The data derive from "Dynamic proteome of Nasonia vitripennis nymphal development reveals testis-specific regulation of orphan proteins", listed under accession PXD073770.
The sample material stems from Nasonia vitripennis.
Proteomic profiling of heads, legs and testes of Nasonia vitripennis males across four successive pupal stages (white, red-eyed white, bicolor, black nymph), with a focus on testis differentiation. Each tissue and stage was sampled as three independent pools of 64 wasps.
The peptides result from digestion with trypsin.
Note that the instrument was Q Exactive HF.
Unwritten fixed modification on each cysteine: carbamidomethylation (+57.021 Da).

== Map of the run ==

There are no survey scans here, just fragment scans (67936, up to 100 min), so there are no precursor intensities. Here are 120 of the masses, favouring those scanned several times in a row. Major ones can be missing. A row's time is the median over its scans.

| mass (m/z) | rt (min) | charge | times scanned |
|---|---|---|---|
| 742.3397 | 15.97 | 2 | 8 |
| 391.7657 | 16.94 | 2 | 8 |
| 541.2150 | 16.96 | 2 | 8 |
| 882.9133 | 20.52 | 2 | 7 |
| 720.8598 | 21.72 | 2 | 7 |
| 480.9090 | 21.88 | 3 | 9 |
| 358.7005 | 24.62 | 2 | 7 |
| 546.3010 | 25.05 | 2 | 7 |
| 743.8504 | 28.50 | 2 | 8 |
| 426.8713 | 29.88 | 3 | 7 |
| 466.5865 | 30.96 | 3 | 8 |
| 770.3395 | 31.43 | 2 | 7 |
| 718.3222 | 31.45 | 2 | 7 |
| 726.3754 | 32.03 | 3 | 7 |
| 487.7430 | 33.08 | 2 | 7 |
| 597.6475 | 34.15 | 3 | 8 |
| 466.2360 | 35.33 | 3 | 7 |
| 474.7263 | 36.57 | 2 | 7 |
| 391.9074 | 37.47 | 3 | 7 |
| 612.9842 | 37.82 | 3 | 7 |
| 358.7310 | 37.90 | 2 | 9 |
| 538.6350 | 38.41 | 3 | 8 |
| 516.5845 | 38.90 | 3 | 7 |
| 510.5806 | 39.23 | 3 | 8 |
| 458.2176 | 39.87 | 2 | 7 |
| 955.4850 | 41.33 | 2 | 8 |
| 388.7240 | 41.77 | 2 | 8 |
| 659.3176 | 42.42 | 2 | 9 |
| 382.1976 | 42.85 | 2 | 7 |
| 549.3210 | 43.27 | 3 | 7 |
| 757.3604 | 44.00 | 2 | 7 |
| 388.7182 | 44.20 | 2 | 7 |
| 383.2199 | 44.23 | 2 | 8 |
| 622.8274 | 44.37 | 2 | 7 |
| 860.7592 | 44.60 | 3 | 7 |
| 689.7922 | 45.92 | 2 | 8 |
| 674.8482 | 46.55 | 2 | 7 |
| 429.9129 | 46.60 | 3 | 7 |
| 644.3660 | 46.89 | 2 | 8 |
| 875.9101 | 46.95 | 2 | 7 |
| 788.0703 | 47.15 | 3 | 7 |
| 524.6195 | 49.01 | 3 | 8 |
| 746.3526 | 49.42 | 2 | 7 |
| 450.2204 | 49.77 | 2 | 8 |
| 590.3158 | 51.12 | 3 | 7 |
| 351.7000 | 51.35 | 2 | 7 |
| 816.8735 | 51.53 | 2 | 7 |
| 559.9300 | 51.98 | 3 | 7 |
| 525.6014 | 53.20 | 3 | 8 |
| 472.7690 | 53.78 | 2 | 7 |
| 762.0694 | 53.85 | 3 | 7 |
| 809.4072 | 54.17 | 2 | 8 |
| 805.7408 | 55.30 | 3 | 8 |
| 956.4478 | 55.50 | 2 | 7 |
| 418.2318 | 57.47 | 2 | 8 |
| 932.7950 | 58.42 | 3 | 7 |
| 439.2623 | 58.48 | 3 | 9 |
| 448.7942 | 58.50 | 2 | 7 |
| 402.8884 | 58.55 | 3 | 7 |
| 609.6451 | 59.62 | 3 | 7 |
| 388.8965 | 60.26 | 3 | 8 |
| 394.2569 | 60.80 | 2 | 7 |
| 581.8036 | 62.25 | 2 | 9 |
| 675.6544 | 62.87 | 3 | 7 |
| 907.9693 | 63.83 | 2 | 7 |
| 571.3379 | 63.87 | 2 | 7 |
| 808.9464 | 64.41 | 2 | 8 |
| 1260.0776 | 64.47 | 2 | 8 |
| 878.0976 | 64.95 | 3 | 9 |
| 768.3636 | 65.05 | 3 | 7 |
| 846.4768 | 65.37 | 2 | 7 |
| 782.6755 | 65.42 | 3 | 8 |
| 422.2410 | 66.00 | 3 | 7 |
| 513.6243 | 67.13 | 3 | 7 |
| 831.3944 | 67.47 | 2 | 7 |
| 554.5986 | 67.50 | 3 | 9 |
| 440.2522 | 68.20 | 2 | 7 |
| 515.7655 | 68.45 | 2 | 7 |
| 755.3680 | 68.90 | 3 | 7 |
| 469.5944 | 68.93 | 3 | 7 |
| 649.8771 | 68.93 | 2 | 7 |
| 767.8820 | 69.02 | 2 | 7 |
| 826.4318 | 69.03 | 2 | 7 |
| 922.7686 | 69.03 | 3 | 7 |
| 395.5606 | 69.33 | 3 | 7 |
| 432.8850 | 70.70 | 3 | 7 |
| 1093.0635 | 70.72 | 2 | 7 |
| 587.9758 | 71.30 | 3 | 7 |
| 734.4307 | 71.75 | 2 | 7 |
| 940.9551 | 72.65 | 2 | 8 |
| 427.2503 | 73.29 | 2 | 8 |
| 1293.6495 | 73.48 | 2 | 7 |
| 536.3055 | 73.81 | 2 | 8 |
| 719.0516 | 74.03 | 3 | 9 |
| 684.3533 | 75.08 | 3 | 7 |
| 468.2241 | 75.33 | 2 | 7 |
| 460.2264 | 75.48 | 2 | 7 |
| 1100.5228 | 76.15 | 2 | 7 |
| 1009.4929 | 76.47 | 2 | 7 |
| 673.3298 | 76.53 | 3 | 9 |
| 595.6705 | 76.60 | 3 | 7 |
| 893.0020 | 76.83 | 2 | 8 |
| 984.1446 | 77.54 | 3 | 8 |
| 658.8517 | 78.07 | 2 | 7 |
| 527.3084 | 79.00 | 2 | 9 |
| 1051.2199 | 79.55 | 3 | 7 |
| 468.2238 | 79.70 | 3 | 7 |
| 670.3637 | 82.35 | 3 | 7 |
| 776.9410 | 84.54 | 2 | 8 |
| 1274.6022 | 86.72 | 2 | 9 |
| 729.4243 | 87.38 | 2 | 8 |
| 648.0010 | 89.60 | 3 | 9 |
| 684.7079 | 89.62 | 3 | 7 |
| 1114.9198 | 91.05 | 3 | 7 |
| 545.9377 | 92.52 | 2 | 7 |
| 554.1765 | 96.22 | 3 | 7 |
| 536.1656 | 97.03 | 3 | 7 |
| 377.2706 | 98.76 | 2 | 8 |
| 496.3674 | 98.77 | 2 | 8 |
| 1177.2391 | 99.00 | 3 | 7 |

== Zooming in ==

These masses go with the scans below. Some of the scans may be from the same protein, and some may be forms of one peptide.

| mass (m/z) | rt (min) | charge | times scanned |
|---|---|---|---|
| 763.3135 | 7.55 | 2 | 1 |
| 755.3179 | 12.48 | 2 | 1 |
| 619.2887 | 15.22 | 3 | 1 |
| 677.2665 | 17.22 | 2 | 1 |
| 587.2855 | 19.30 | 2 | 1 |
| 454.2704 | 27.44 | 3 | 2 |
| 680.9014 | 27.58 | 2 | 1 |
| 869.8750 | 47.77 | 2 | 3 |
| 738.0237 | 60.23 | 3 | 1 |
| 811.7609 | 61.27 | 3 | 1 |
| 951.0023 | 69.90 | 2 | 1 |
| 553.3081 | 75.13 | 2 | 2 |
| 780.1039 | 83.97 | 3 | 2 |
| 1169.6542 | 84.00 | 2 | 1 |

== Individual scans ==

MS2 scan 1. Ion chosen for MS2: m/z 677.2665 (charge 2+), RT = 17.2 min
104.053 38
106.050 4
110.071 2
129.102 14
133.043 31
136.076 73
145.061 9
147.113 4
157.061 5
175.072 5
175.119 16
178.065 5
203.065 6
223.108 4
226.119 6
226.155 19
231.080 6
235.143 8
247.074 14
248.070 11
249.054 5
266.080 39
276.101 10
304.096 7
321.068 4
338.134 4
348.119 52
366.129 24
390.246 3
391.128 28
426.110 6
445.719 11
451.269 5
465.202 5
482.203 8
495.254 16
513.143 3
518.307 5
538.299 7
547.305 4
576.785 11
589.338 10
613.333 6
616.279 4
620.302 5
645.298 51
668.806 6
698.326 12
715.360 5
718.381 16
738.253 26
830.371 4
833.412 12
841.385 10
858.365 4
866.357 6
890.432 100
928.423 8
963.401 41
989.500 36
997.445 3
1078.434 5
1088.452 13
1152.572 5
Assigned peaks: y1 +S (106.050) | y2 +C (266.080) | y3 +C (426.110) | y4 +S (513.143) | y6 +PQ (738.253) | y7 +K (866.357) | y8 +P (963.401) | y8²⁺ (482.203) | y9 +D (1078.434) | b2 +SG (145.061) | b3 +M (276.101) | b4 +D (391.128) | b6 +PK (616.279) | b8 +PQ (841.385) | b9 +S (928.423) | b10 +C (1088.452) | y2-H2O (248.070) | GMD internal (304.096) | PKPQ internal (451.269) | PKPQS internal (538.299) | PKPQSC internal (698.326) | immonium M (104.053) | immonium C(cam) (133.043)
Interpretation: SGMDPKPQSCCS
Confidence: near certain, 99%
Other possibilities: none
Source protein: thioredoxin-disulfide reductase (NADPH) (A0A7M7J5Q8)

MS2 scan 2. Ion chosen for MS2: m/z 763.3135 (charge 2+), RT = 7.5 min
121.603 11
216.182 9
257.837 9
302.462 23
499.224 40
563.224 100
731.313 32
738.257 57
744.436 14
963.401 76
Compared with scan 1, this peptide measures about 172.09 Da heavier. The peaks in common include scan 1's y6 and y8. Moved by the same mass: scan 1's b4 to 563.224 (b5 here).
Assigned peaks: y6 (738.257) | y8 +PK (963.401) | b5 (563.224) | b5-CH4SO (499.224) | prec-CH4SO²⁺ (731.313)
Interpretation: RSGM(ox)DPKPQSCCS
Confidence: toss-up, 60%
Other possibilities: none
Source protein: thioredoxin-disulfide reductase (NADPH) (A0A7M7J5Q8), if the peptide is right

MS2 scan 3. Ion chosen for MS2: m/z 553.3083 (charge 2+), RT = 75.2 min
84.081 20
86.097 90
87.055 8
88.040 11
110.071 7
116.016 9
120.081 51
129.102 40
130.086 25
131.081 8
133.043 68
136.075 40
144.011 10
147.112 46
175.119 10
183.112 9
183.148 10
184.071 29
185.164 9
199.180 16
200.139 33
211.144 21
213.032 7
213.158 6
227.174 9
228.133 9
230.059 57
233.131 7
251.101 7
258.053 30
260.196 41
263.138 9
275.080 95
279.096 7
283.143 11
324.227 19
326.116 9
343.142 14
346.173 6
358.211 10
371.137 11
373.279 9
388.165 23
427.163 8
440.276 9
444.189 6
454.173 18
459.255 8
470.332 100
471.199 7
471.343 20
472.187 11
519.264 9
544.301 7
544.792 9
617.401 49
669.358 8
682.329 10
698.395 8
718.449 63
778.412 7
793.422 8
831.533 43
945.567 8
Assigned peaks: y1 +K (147.112) | y2 +L (260.196) | y3 +L (373.279) | y4 +P (470.332) | y5 +F (617.401) | y6 +T (718.449) | y7 +L (831.533) | y8 +N (945.567) | b2 +CN (275.080) | b3 +L (388.165) | y1-H2O (129.102) | y1-NH3 (130.086) | b2-NH3 (258.053) | b3-NH3 (371.137) | b4-H2O (471.199) | b4-NH3 (472.187) | a1 (133.043) | prec-H2O²⁺ (544.301) | prec-NH3²⁺ (544.792) | PL-CO internal (183.148) | LL-CO internal (199.180) | NL-CO internal (200.139) | PL internal (211.144) | LL internal (227.174) | NL internal (228.133) | PLL internal (324.227) | TFP internal (346.173) | FPL internal (358.211) | immonium K-NH3 (84.081) | immonium L/I (86.097) | immonium N (87.055) | immonium F (120.081)
Interpretation: CNLTFPLLK
Confidence: near certain, 99%
Other possibilities: none
Source protein: thioredoxin-disulfide reductase (NADPH) (A0A7M7J5Q8)

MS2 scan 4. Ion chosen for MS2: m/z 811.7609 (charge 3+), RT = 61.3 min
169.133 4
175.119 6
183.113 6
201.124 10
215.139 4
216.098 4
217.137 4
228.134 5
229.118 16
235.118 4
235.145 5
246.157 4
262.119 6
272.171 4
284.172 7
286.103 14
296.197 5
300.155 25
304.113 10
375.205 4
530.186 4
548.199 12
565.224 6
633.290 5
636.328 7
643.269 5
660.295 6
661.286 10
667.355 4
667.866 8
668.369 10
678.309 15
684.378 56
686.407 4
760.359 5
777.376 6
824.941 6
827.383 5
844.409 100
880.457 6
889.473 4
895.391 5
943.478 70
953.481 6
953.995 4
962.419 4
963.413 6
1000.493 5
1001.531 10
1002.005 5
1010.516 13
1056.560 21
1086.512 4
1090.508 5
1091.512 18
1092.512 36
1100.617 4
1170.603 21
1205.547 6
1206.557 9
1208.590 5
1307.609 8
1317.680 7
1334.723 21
Assigned peaks: y2 +HK (284.172) | y6 (668.369) | y9 +YAV (1001.531) | y10 +V (1100.617) | y12 +PH (1334.723) | y12²⁺ (667.866) | y15²⁺ +TNV (824.941) | y17²⁺ +EQ (953.481) | y18²⁺ +N (1010.516) | b2 +ID (229.118) | b3 +A (300.155) | y12-NH3 (1317.680) | y16-NH3²⁺ (880.457) | y18-NH3²⁺ (1002.005) | a2 (201.124) | AVG internal (228.134) | PHVYAV internal (667.355)
Interpretation: IDALNEQTNVPHVYAVGDVLHK at M+1
Confidence: very likely, 90%
Other possibilities: none
Source protein: thioredoxin-disulfide reductase (NADPH) (A0A7M7J5Q8)

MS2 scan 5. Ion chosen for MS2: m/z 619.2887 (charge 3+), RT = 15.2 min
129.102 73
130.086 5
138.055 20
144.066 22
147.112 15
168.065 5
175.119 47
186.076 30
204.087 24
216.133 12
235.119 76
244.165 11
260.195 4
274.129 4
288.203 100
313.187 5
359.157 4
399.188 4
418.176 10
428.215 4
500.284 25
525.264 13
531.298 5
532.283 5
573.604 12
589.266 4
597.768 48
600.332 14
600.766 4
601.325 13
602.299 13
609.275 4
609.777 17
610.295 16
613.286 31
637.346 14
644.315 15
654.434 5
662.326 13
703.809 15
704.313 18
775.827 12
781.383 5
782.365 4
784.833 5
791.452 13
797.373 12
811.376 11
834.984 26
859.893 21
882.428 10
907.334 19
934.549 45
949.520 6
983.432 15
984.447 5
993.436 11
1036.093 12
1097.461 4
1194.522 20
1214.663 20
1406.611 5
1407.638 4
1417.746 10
Assigned peaks: y1 +R (175.119) | y2 +L (288.203) | y4 +PD (500.284) | y5 +H (637.346) | y6 +C (797.373) | y6²⁺ (399.188) | y8 +GE (983.432) | y10 +PN (1194.522) | y10²⁺ (597.768) | y12 +PD (1406.611) | y12²⁺ (703.809) | y14²⁺ +SK (811.376) | y15²⁺ +P (859.893) | y15³⁺ (573.604) | b2 +HP (235.119) | b6 (662.326) | b14²⁺ (784.833) | y10-NH3²⁺ (589.266) | b6-H2O (644.315) | b8-H2O²⁺ (428.215) | b14-H2O²⁺ (775.827) | prec-H2O³⁺ (613.286) | SK internal (216.133) | PSK internal (313.187) | PSKPD internal (525.264) | y12²⁺+i (704.313)
Interpretation: HPSKPDPNGECHPDLR
Confidence: near certain, 99%
Other possibilities: none
Source protein: Histone-binding protein RBBP4-like N-terminal domain-containing protein (100116553, A0A7M7GL06)

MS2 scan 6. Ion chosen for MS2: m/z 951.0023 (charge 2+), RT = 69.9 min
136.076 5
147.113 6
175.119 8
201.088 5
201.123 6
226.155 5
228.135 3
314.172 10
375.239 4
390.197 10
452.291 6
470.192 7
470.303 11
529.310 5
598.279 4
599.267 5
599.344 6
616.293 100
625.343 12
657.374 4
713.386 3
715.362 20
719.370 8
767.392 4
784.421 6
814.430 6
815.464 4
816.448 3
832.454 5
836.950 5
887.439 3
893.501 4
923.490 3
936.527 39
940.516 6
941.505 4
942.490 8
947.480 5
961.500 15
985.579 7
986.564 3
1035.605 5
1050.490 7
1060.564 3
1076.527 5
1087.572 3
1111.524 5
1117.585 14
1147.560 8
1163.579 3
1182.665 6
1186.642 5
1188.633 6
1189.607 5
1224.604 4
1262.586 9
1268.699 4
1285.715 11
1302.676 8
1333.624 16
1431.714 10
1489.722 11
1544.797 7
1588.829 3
Assigned peaks: y1 +K (147.113) | y3 +NE (390.197) | y5 +PE (616.293) | y6 +V (715.362) | y7 +V (814.430) | y8 +F (961.500) | y9 +V (1060.564) | y10 +G (1117.585) | y11 +A (1188.633) | y12 +N (1302.676) | y13 +E (1431.714) | y14 +L (1544.797) | y15²⁺ +K (836.950) | y16²⁺ +L (893.501) | b4 (470.303) | b5 +E (599.344) | b6 +N (713.386) | b7 +A (784.421) | b9 +GV (940.516) | b10 +F (1087.572) | b11 +V (1186.642) | b12 +V (1285.715) | y5-H2O (598.279) | y5-NH3 (599.267) | b4-H2O (452.291) | b7-NH3 (767.392) | b9-NH3 (923.490) | b12-NH3 (1268.699) | a2 (201.123) | prec-NH3²⁺ (942.490) | AGV internal (228.135) | PENE internal (470.192)
Interpretation: DLKLENAGVFVVPENEK
Confidence: near certain, 99%
Other possibilities: none
Source protein: thioredoxin-disulfide reductase (NADPH) (A0A7M7J5Q8)

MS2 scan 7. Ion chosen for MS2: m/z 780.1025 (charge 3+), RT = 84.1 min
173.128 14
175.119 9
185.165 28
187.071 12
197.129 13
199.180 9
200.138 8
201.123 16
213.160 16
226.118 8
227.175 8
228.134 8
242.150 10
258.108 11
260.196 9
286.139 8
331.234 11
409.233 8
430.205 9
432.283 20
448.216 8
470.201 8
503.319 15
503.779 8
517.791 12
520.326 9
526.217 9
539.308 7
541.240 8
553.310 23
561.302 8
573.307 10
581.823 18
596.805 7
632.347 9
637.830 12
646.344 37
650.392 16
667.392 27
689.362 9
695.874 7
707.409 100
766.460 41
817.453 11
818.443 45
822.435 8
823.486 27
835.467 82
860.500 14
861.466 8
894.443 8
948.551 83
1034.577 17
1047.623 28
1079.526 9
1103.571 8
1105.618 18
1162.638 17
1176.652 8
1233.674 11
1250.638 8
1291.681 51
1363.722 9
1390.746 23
Assigned peaks: y2 +IK (260.196) | y3 +A (331.234) | y4 +T (432.283) | y5 +A (503.319) | y6 +F (650.392) | y7 +G (707.409) | y8 +Q (835.467) | y9 +I (948.551) | y10 +V (1047.623) | y11 +E (1176.652) | y12 +G (1233.674) | b2 +VL (213.160) | b5 +GLH (520.326) | b6 +F (667.392) | b7 +V (766.460) | b8 +G (823.486) | b10 +PN (1034.577) | b10²⁺ (517.791) | b11 +A (1105.618) | b11²⁺ (553.310) | b12 +G (1162.638) | b12²⁺ (581.823) | b13 +E (1291.681) | b13²⁺ (646.344) | b14 +V (1390.746) | b14²⁺ (695.874) | y8-H2O (817.453) | y8-NH3 (818.443) | y8-H2O²⁺ (409.233) | b12-NH3²⁺ (573.307) | b13-NH3²⁺ (637.830) | a2 (185.165) | GE internal (187.071) | IQ internal (242.150) | AGE internal (258.108) | GEV internal (286.139)
Interpretation: VLGLHFVGPNAGEVIQGFATAIK
Confidence: near certain, 99%
Other possibilities: none
Source protein: thioredoxin-disulfide reductase (NADPH) (A0A7M7J5Q8)

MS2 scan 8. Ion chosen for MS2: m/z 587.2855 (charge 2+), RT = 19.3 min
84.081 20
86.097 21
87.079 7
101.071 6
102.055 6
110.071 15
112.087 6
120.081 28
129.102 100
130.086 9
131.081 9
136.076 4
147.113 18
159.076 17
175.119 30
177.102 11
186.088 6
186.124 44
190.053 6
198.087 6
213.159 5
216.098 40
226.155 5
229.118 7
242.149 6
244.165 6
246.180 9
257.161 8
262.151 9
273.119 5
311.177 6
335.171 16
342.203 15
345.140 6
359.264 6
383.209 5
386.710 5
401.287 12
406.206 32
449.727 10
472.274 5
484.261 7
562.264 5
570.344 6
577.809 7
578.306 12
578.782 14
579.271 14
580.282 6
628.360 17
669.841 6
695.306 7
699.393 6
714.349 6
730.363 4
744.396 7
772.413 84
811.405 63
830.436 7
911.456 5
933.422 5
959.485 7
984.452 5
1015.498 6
Assigned peaks: y1 +R (175.119) | y4 +HAT (484.261) | y6 +TE (714.349) | y7 +P (811.405) | y7²⁺ (406.206) | y9 +GF (1015.498) | b2 +SA (159.076) | b3 +G (216.098) | b3-H2O (198.087) | a2 (131.081) | immonium E (102.055) | immonium H (110.071) | immonium R-NH3 (112.087) | immonium F (120.081)
Interpretation: SAGFPTEHATR
Confidence: near certain, 99%
Other possibilities: none
Source protein: SAM domain-containing protein (A0A7M7ILP6)

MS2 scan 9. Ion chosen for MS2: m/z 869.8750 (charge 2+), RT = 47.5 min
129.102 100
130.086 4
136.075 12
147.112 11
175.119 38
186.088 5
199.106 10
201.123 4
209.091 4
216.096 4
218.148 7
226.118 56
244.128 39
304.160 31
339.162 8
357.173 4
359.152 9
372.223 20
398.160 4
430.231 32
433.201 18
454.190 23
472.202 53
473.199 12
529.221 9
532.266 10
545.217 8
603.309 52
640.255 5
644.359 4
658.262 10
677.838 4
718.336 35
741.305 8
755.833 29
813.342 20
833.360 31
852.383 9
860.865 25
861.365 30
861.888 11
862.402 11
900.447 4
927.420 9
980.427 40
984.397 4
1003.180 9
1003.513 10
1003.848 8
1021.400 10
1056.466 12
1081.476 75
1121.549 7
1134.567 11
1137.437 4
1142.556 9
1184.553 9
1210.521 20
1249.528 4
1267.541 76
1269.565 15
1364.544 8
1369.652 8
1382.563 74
Assigned peaks: y1 +R (175.119) | y2 +E (304.160) | y3 +E (433.201) | y4 +V (532.266) | y5 +A (603.309) | y6 +D (718.336) | y7 +D (833.360) | y8 +F (980.427) | y9 +T (1081.476) | y10 +E (1210.521) | y11 +G (1267.541) | y12 +D (1382.563) | y13²⁺ +K (755.833) | y14²⁺ +D (813.342) | b3 +(ac)-ADK (357.173) | b4 +D (472.202) | b5 +G (529.221) | b6 +E (658.262) | b9 +TFD (1021.400) | y11-H2O (1249.528) | y12-H2O (1364.544) | b3-H2O (339.162) | b4-H2O (454.190) | b6-H2O (640.255) | b7-H2O (741.305) | prec-H2O²⁺ (860.865) | prec-NH3²⁺ (861.365) | DK internal (244.128) | DKD internal (359.152)
Interpretation: (ac)-ADKDGETFDDAVEER
Confidence: near certain, 99%
Other possibilities: none
Source protein: Histone-binding protein RBBP4-like N-terminal domain-containing protein (100116553, A0A7M7GL06)

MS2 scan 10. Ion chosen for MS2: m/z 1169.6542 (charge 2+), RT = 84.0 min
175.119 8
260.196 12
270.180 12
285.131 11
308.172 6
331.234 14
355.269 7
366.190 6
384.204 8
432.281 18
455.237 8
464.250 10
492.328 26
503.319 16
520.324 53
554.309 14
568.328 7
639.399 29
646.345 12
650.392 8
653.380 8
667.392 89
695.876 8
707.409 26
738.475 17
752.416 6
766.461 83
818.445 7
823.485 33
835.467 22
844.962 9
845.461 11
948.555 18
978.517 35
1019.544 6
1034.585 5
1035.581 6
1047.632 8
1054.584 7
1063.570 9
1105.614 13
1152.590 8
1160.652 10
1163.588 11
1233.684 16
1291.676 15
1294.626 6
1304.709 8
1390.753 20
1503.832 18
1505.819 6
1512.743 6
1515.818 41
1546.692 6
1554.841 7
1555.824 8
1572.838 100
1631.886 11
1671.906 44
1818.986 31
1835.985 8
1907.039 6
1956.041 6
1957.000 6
The same neutral mass as scan 7, at another charge and at about the same time. Recurring here: that scan's y4, y5, y6, y7, y8, y9, y10 and y12.
Assigned peaks: y2 +IK (260.196) | y3 +A (331.234) | y4 +T (432.281) | y5 +A (503.319) | y6 +F (650.392) | y7 +G (707.409) | y8 +Q (835.467) | y9 +I (948.555) | y10 +V (1047.632) | y12 +GE (1233.684) | y13 +A (1304.709) | y15 +PN (1515.818) | y16 +G (1572.838) | y17 +V (1671.906) | y18 +F (1818.986) | y19 +H (1956.041) | y19²⁺ (978.517) | y21²⁺ +GL (1063.570) | b3 +VLG (270.180) | b5 +LH (520.324) | b6 +F (667.392) | b7 +V (766.461) | b8 +G (823.485) | b10 +PN (1034.585) | b11 +A (1105.614) | b13 +GE (1291.676) | b13²⁺ (646.345) | b14 +V (1390.753) | b14²⁺ (695.876) | b15 +I (1503.832) | b15²⁺ (752.416) | b16 +Q (1631.886) | b17²⁺ +G (844.962) | b18 +F (1835.985) | b19 +A (1907.039) | y8-NH3 (818.445) | y16-H2O (1554.841) | y16-NH3 (1555.824) | y21-H2O²⁺ (1054.584) | a5 (492.328) | a6 (639.399) | prec-H2O²⁺ (1160.652) | GLH internal (308.172) | HFV internal (384.204) | GLHF internal (455.237) | b17²⁺+i (845.461) | b10+i (1035.581)
Interpretation: VLGLHFVGPNAGEVIQGFATAIK
Confidence: near certain, 99%
Other possibilities: none
Source protein: thioredoxin-disulfide reductase (NADPH) (A0A7M7J5Q8)

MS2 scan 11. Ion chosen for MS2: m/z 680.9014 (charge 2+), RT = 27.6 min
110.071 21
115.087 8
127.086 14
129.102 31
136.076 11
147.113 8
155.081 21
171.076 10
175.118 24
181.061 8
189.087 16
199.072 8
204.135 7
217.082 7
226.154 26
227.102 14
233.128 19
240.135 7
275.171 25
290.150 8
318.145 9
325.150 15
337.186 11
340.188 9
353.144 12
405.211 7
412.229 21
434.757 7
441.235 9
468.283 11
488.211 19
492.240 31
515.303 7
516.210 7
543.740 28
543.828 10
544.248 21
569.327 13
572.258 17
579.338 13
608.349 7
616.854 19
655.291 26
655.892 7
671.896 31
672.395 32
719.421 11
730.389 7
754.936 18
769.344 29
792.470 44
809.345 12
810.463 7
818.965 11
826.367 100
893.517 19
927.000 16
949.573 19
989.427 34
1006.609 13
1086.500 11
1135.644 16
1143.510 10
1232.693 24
Assigned peaks: y1 +K (147.113) | y2 +G (204.135) | y3 +A (275.171) | y4 +H (412.229) | y8 (792.470) | y9 +T (893.517) | y10 +L (1006.609) | y11 +E (1135.644) | y12 +P (1232.693) | y12²⁺ (616.854) | b2 +KP (226.154) | b4 +EL (468.283) | b5 +T (569.327) | b9 (949.573) | b11²⁺ +HA (579.338) | y1-H2O (129.102) | y12-NH3²⁺ (608.349) | b3-H2O (337.186) | prec-H2O²⁺ (671.896) | prec-NH3²⁺ (672.395) | PEL internal (340.188) | PELT internal (441.235) | immonium H (110.071)
Interpretation: KPELTPVAIHAGK
Confidence: near certain, 99%
Other possibilities: none
Source protein: thioredoxin-disulfide reductase (NADPH) (A0A7M7J5Q8)

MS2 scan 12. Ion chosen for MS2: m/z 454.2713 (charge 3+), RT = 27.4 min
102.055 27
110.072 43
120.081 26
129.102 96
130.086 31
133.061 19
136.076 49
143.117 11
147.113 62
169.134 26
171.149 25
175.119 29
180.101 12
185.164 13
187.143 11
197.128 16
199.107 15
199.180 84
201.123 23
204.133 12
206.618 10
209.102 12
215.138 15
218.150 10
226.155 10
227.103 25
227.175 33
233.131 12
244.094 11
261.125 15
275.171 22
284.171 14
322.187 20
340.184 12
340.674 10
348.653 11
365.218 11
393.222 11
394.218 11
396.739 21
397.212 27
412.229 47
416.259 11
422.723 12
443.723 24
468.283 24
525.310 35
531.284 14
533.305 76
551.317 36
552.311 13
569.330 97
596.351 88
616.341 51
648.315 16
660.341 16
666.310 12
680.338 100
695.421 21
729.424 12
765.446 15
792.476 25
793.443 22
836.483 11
The same neutral mass as scan 11, at another charge and at about the same time. Recurring here: scan 11's b2, b4, b5, y1, y2, y3, y4 and y8.
Assigned peaks: y1 +K (147.113) | y2 +G (204.133) | y3 +A (275.171) | y4 +H (412.229) | y4²⁺ (206.618) | y5 +I (525.310) | y6 +A (596.351) | y7 +V (695.421) | y8 +P (792.476) | y8²⁺ (396.739) | b2 +KP (226.155) | b4 +EL (468.283) | b5 +T (569.330) | b7 +PV (765.446) | b8 +A (836.483) | y1-H2O (129.102) | y1-NH3 (130.086) | y4-H2O (394.218) | b5-H2O (551.317) | b5-NH3 (552.311) | AIH internal (322.187) | PEL internal (340.184) | AIHA internal (393.222) | immonium E (102.055) | immonium H (110.072)
Interpretation: KPELTPVAIHAGK
Confidence: near certain, 99%
Other possibilities: none
Source protein: thioredoxin-disulfide reductase (NADPH) (A0A7M7J5Q8)

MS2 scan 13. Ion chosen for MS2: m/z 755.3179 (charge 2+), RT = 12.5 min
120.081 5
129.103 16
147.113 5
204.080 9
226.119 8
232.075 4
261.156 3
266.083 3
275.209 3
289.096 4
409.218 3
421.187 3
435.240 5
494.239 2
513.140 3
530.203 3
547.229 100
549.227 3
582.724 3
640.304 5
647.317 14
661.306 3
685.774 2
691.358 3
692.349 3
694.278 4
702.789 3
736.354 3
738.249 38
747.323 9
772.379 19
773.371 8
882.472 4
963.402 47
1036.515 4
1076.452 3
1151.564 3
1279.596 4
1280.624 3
Relative to scan 1, the neutral mass is about 156.10 Da heavier. Recurring here: scan 1's y2, y4, y6 and y8. Moved by the same mass: scan 1's b4 to 547.229 (b5 here), b6 to 772.379 (b7 here).
Assigned peaks: y2 +CS (266.083) | y4 +SC (513.140) | y6 +PQ (738.249) | y8 +PK (963.402) | b5 (547.229) | b7 +PK (772.379) | b12²⁺ (702.789) | b5-NH3 (530.203) | b12-NH3²⁺ (694.278) | PQ internal (226.119)
Interpretation: RSGMDPKPQSCCS
Confidence: very likely, 90%
Other possibilities: none
Source protein: thioredoxin-disulfide reductase (NADPH) (A0A7M7J5Q8)
Probable co-eluting peptide: CAGADFNKPDCKK, 2+, precursor 755.84. Ions: y1 (147.113) | b2 (232.075) | y2 (275.209) | b3 (289.096) | y3 (435.240) | y5 (647.317) | b10 (1076.452)

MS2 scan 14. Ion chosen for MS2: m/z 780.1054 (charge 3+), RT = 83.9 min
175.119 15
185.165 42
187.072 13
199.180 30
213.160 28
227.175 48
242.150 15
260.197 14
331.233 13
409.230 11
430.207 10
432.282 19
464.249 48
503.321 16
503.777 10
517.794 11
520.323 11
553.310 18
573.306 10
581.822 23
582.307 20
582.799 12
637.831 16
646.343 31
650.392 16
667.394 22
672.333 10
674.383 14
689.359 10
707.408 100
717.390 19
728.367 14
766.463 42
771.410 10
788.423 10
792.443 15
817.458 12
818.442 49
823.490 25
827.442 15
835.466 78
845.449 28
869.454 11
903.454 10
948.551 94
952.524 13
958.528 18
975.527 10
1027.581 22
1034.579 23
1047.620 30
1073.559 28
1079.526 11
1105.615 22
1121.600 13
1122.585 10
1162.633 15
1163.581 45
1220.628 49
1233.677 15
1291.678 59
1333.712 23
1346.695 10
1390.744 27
The same neutral mass as scan 10, in a different charge state and at about the same time. Shared peaks include that scan's y4, y5, y6, y7, y8, y9, y10 and y12.
Assigned peaks: y2 +IK (260.197) | y3 +A (331.233) | y4 +T (432.282) | y5 +A (503.321) | y6 +F (650.392) | y7 +G (707.408) | y8 +Q (835.466) | y9 +I (948.551) | y10 +V (1047.620) | y12 +GE (1233.677) | b2 +VL (213.160) | b5 +GLH (520.323) | b6 +F (667.394) | b7 +V (766.463) | b8 +G (823.490) | b10 +PN (1034.579) | b10²⁺ (517.794) | b11 +A (1105.615) | b11²⁺ (553.310) | b12 +G (1162.633) | b12²⁺ (581.822) | b13 +E (1291.678) | b13²⁺ (646.343) | b14 +V (1390.744) | y8-H2O (817.458) | y8-NH3 (818.442) | y8-H2O²⁺ (409.230) | y17-H2O²⁺ (827.442) | b12-NH3²⁺ (573.306) | b13-NH3²⁺ (637.831) | a2 (185.165) | GE internal (187.072) | IQ internal (242.150)
Interpretation: VLGLHFVGPNAGEVIQGFATAIK
Confidence: near certain, 99%
Other possibilities: none
Source protein: thioredoxin-disulfide reductase (NADPH) (A0A7M7J5Q8)

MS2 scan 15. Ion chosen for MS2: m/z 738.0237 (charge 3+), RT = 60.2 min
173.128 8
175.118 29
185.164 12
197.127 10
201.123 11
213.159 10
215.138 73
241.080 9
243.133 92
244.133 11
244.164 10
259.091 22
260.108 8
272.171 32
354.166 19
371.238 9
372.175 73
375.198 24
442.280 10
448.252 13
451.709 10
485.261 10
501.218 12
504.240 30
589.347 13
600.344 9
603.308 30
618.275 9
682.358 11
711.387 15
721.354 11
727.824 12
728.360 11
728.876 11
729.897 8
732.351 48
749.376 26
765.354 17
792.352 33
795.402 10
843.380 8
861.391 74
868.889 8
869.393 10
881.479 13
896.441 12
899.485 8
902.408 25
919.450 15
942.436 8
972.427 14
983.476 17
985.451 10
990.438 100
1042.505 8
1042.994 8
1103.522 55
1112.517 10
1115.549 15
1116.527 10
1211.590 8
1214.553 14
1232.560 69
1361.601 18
Assigned peaks: -
Interpretation: no confident match
Several fragments fit a peptide of similar m/z: IEELEEEVEAER, 2+, precursor 737.85. Ions: y1 (175.118) | b2 (243.133) | b3 (372.175) | y3 (375.198) | b4 (485.261) | y4 (504.240) | y5 (603.308) | y6 (732.351) | y7 (861.391) | y8 (990.438) | y9 (1103.522) | y10 (1232.560) | y11 (1361.601)

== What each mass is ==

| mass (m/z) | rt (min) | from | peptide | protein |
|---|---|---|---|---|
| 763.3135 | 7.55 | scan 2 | RSGM(ox)DPKPQSCCS (uncertain) | thioredoxin-disulfide reductase (NADPH) (A0A7M7J5Q8), if the peptide is right |
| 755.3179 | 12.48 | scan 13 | RSGMDPKPQSCCS | thioredoxin-disulfide reductase (NADPH) (A0A7M7J5Q8) |
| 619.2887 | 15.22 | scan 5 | HPSKPDPNGECHPDLR | Histone-binding protein RBBP4-like N-terminal domain-containing protein (A0A7M7GL06) |
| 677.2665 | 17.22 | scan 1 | SGMDPKPQSCCS | thioredoxin-disulfide reductase (NADPH) (A0A7M7J5Q8) |
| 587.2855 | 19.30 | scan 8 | SAGFPTEHATR | SAM domain-containing protein (A0A7M7ILP6) |
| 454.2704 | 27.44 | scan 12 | KPELTPVAIHAGK | thioredoxin-disulfide reductase (NADPH) (A0A7M7J5Q8) |
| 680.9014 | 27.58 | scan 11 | KPELTPVAIHAGK | thioredoxin-disulfide reductase (NADPH) (A0A7M7J5Q8) |
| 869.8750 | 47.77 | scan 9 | (ac)-ADKDGETFDDAVEER | Histone-binding protein RBBP4-like N-terminal domain-containing protein (A0A7M7GL06) |
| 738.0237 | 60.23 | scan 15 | no label | - |
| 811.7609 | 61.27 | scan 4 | IDALNEQTNVPHVYAVGDVLHK at M+1 | thioredoxin-disulfide reductase (NADPH) (A0A7M7J5Q8) |
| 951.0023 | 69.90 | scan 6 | DLKLENAGVFVVPENEK | thioredoxin-disulfide reductase (NADPH) (A0A7M7J5Q8) |
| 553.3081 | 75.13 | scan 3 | CNLTFPLLK | thioredoxin-disulfide reductase (NADPH) (A0A7M7J5Q8) |
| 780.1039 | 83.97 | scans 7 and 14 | VLGLHFVGPNAGEVIQGFATAIK | thioredoxin-disulfide reductase (NADPH) (A0A7M7J5Q8) |
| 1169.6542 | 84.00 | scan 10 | VLGLHFVGPNAGEVIQGFATAIK | thioredoxin-disulfide reductase (NADPH) (A0A7M7J5Q8) |

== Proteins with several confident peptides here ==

- Scans 1, 3, 4, 6, 7, 10, 11, 12, 13 and 14: 7 peptides of thioredoxin-disulfide reductase (NADPH) (A0A7M7J5Q8). These scans cover residues 391-442, 526-557 and 578-590 of its 590 residues. Scan 2 may belong here too.
- Scans 5 and 9: 2 peptides of Histone-binding protein RBBP4-like N-terminal domain-containing protein (100116553, A0A7M7GL06). These scans cover residues 2-16 and 158-173 of its 427 residues.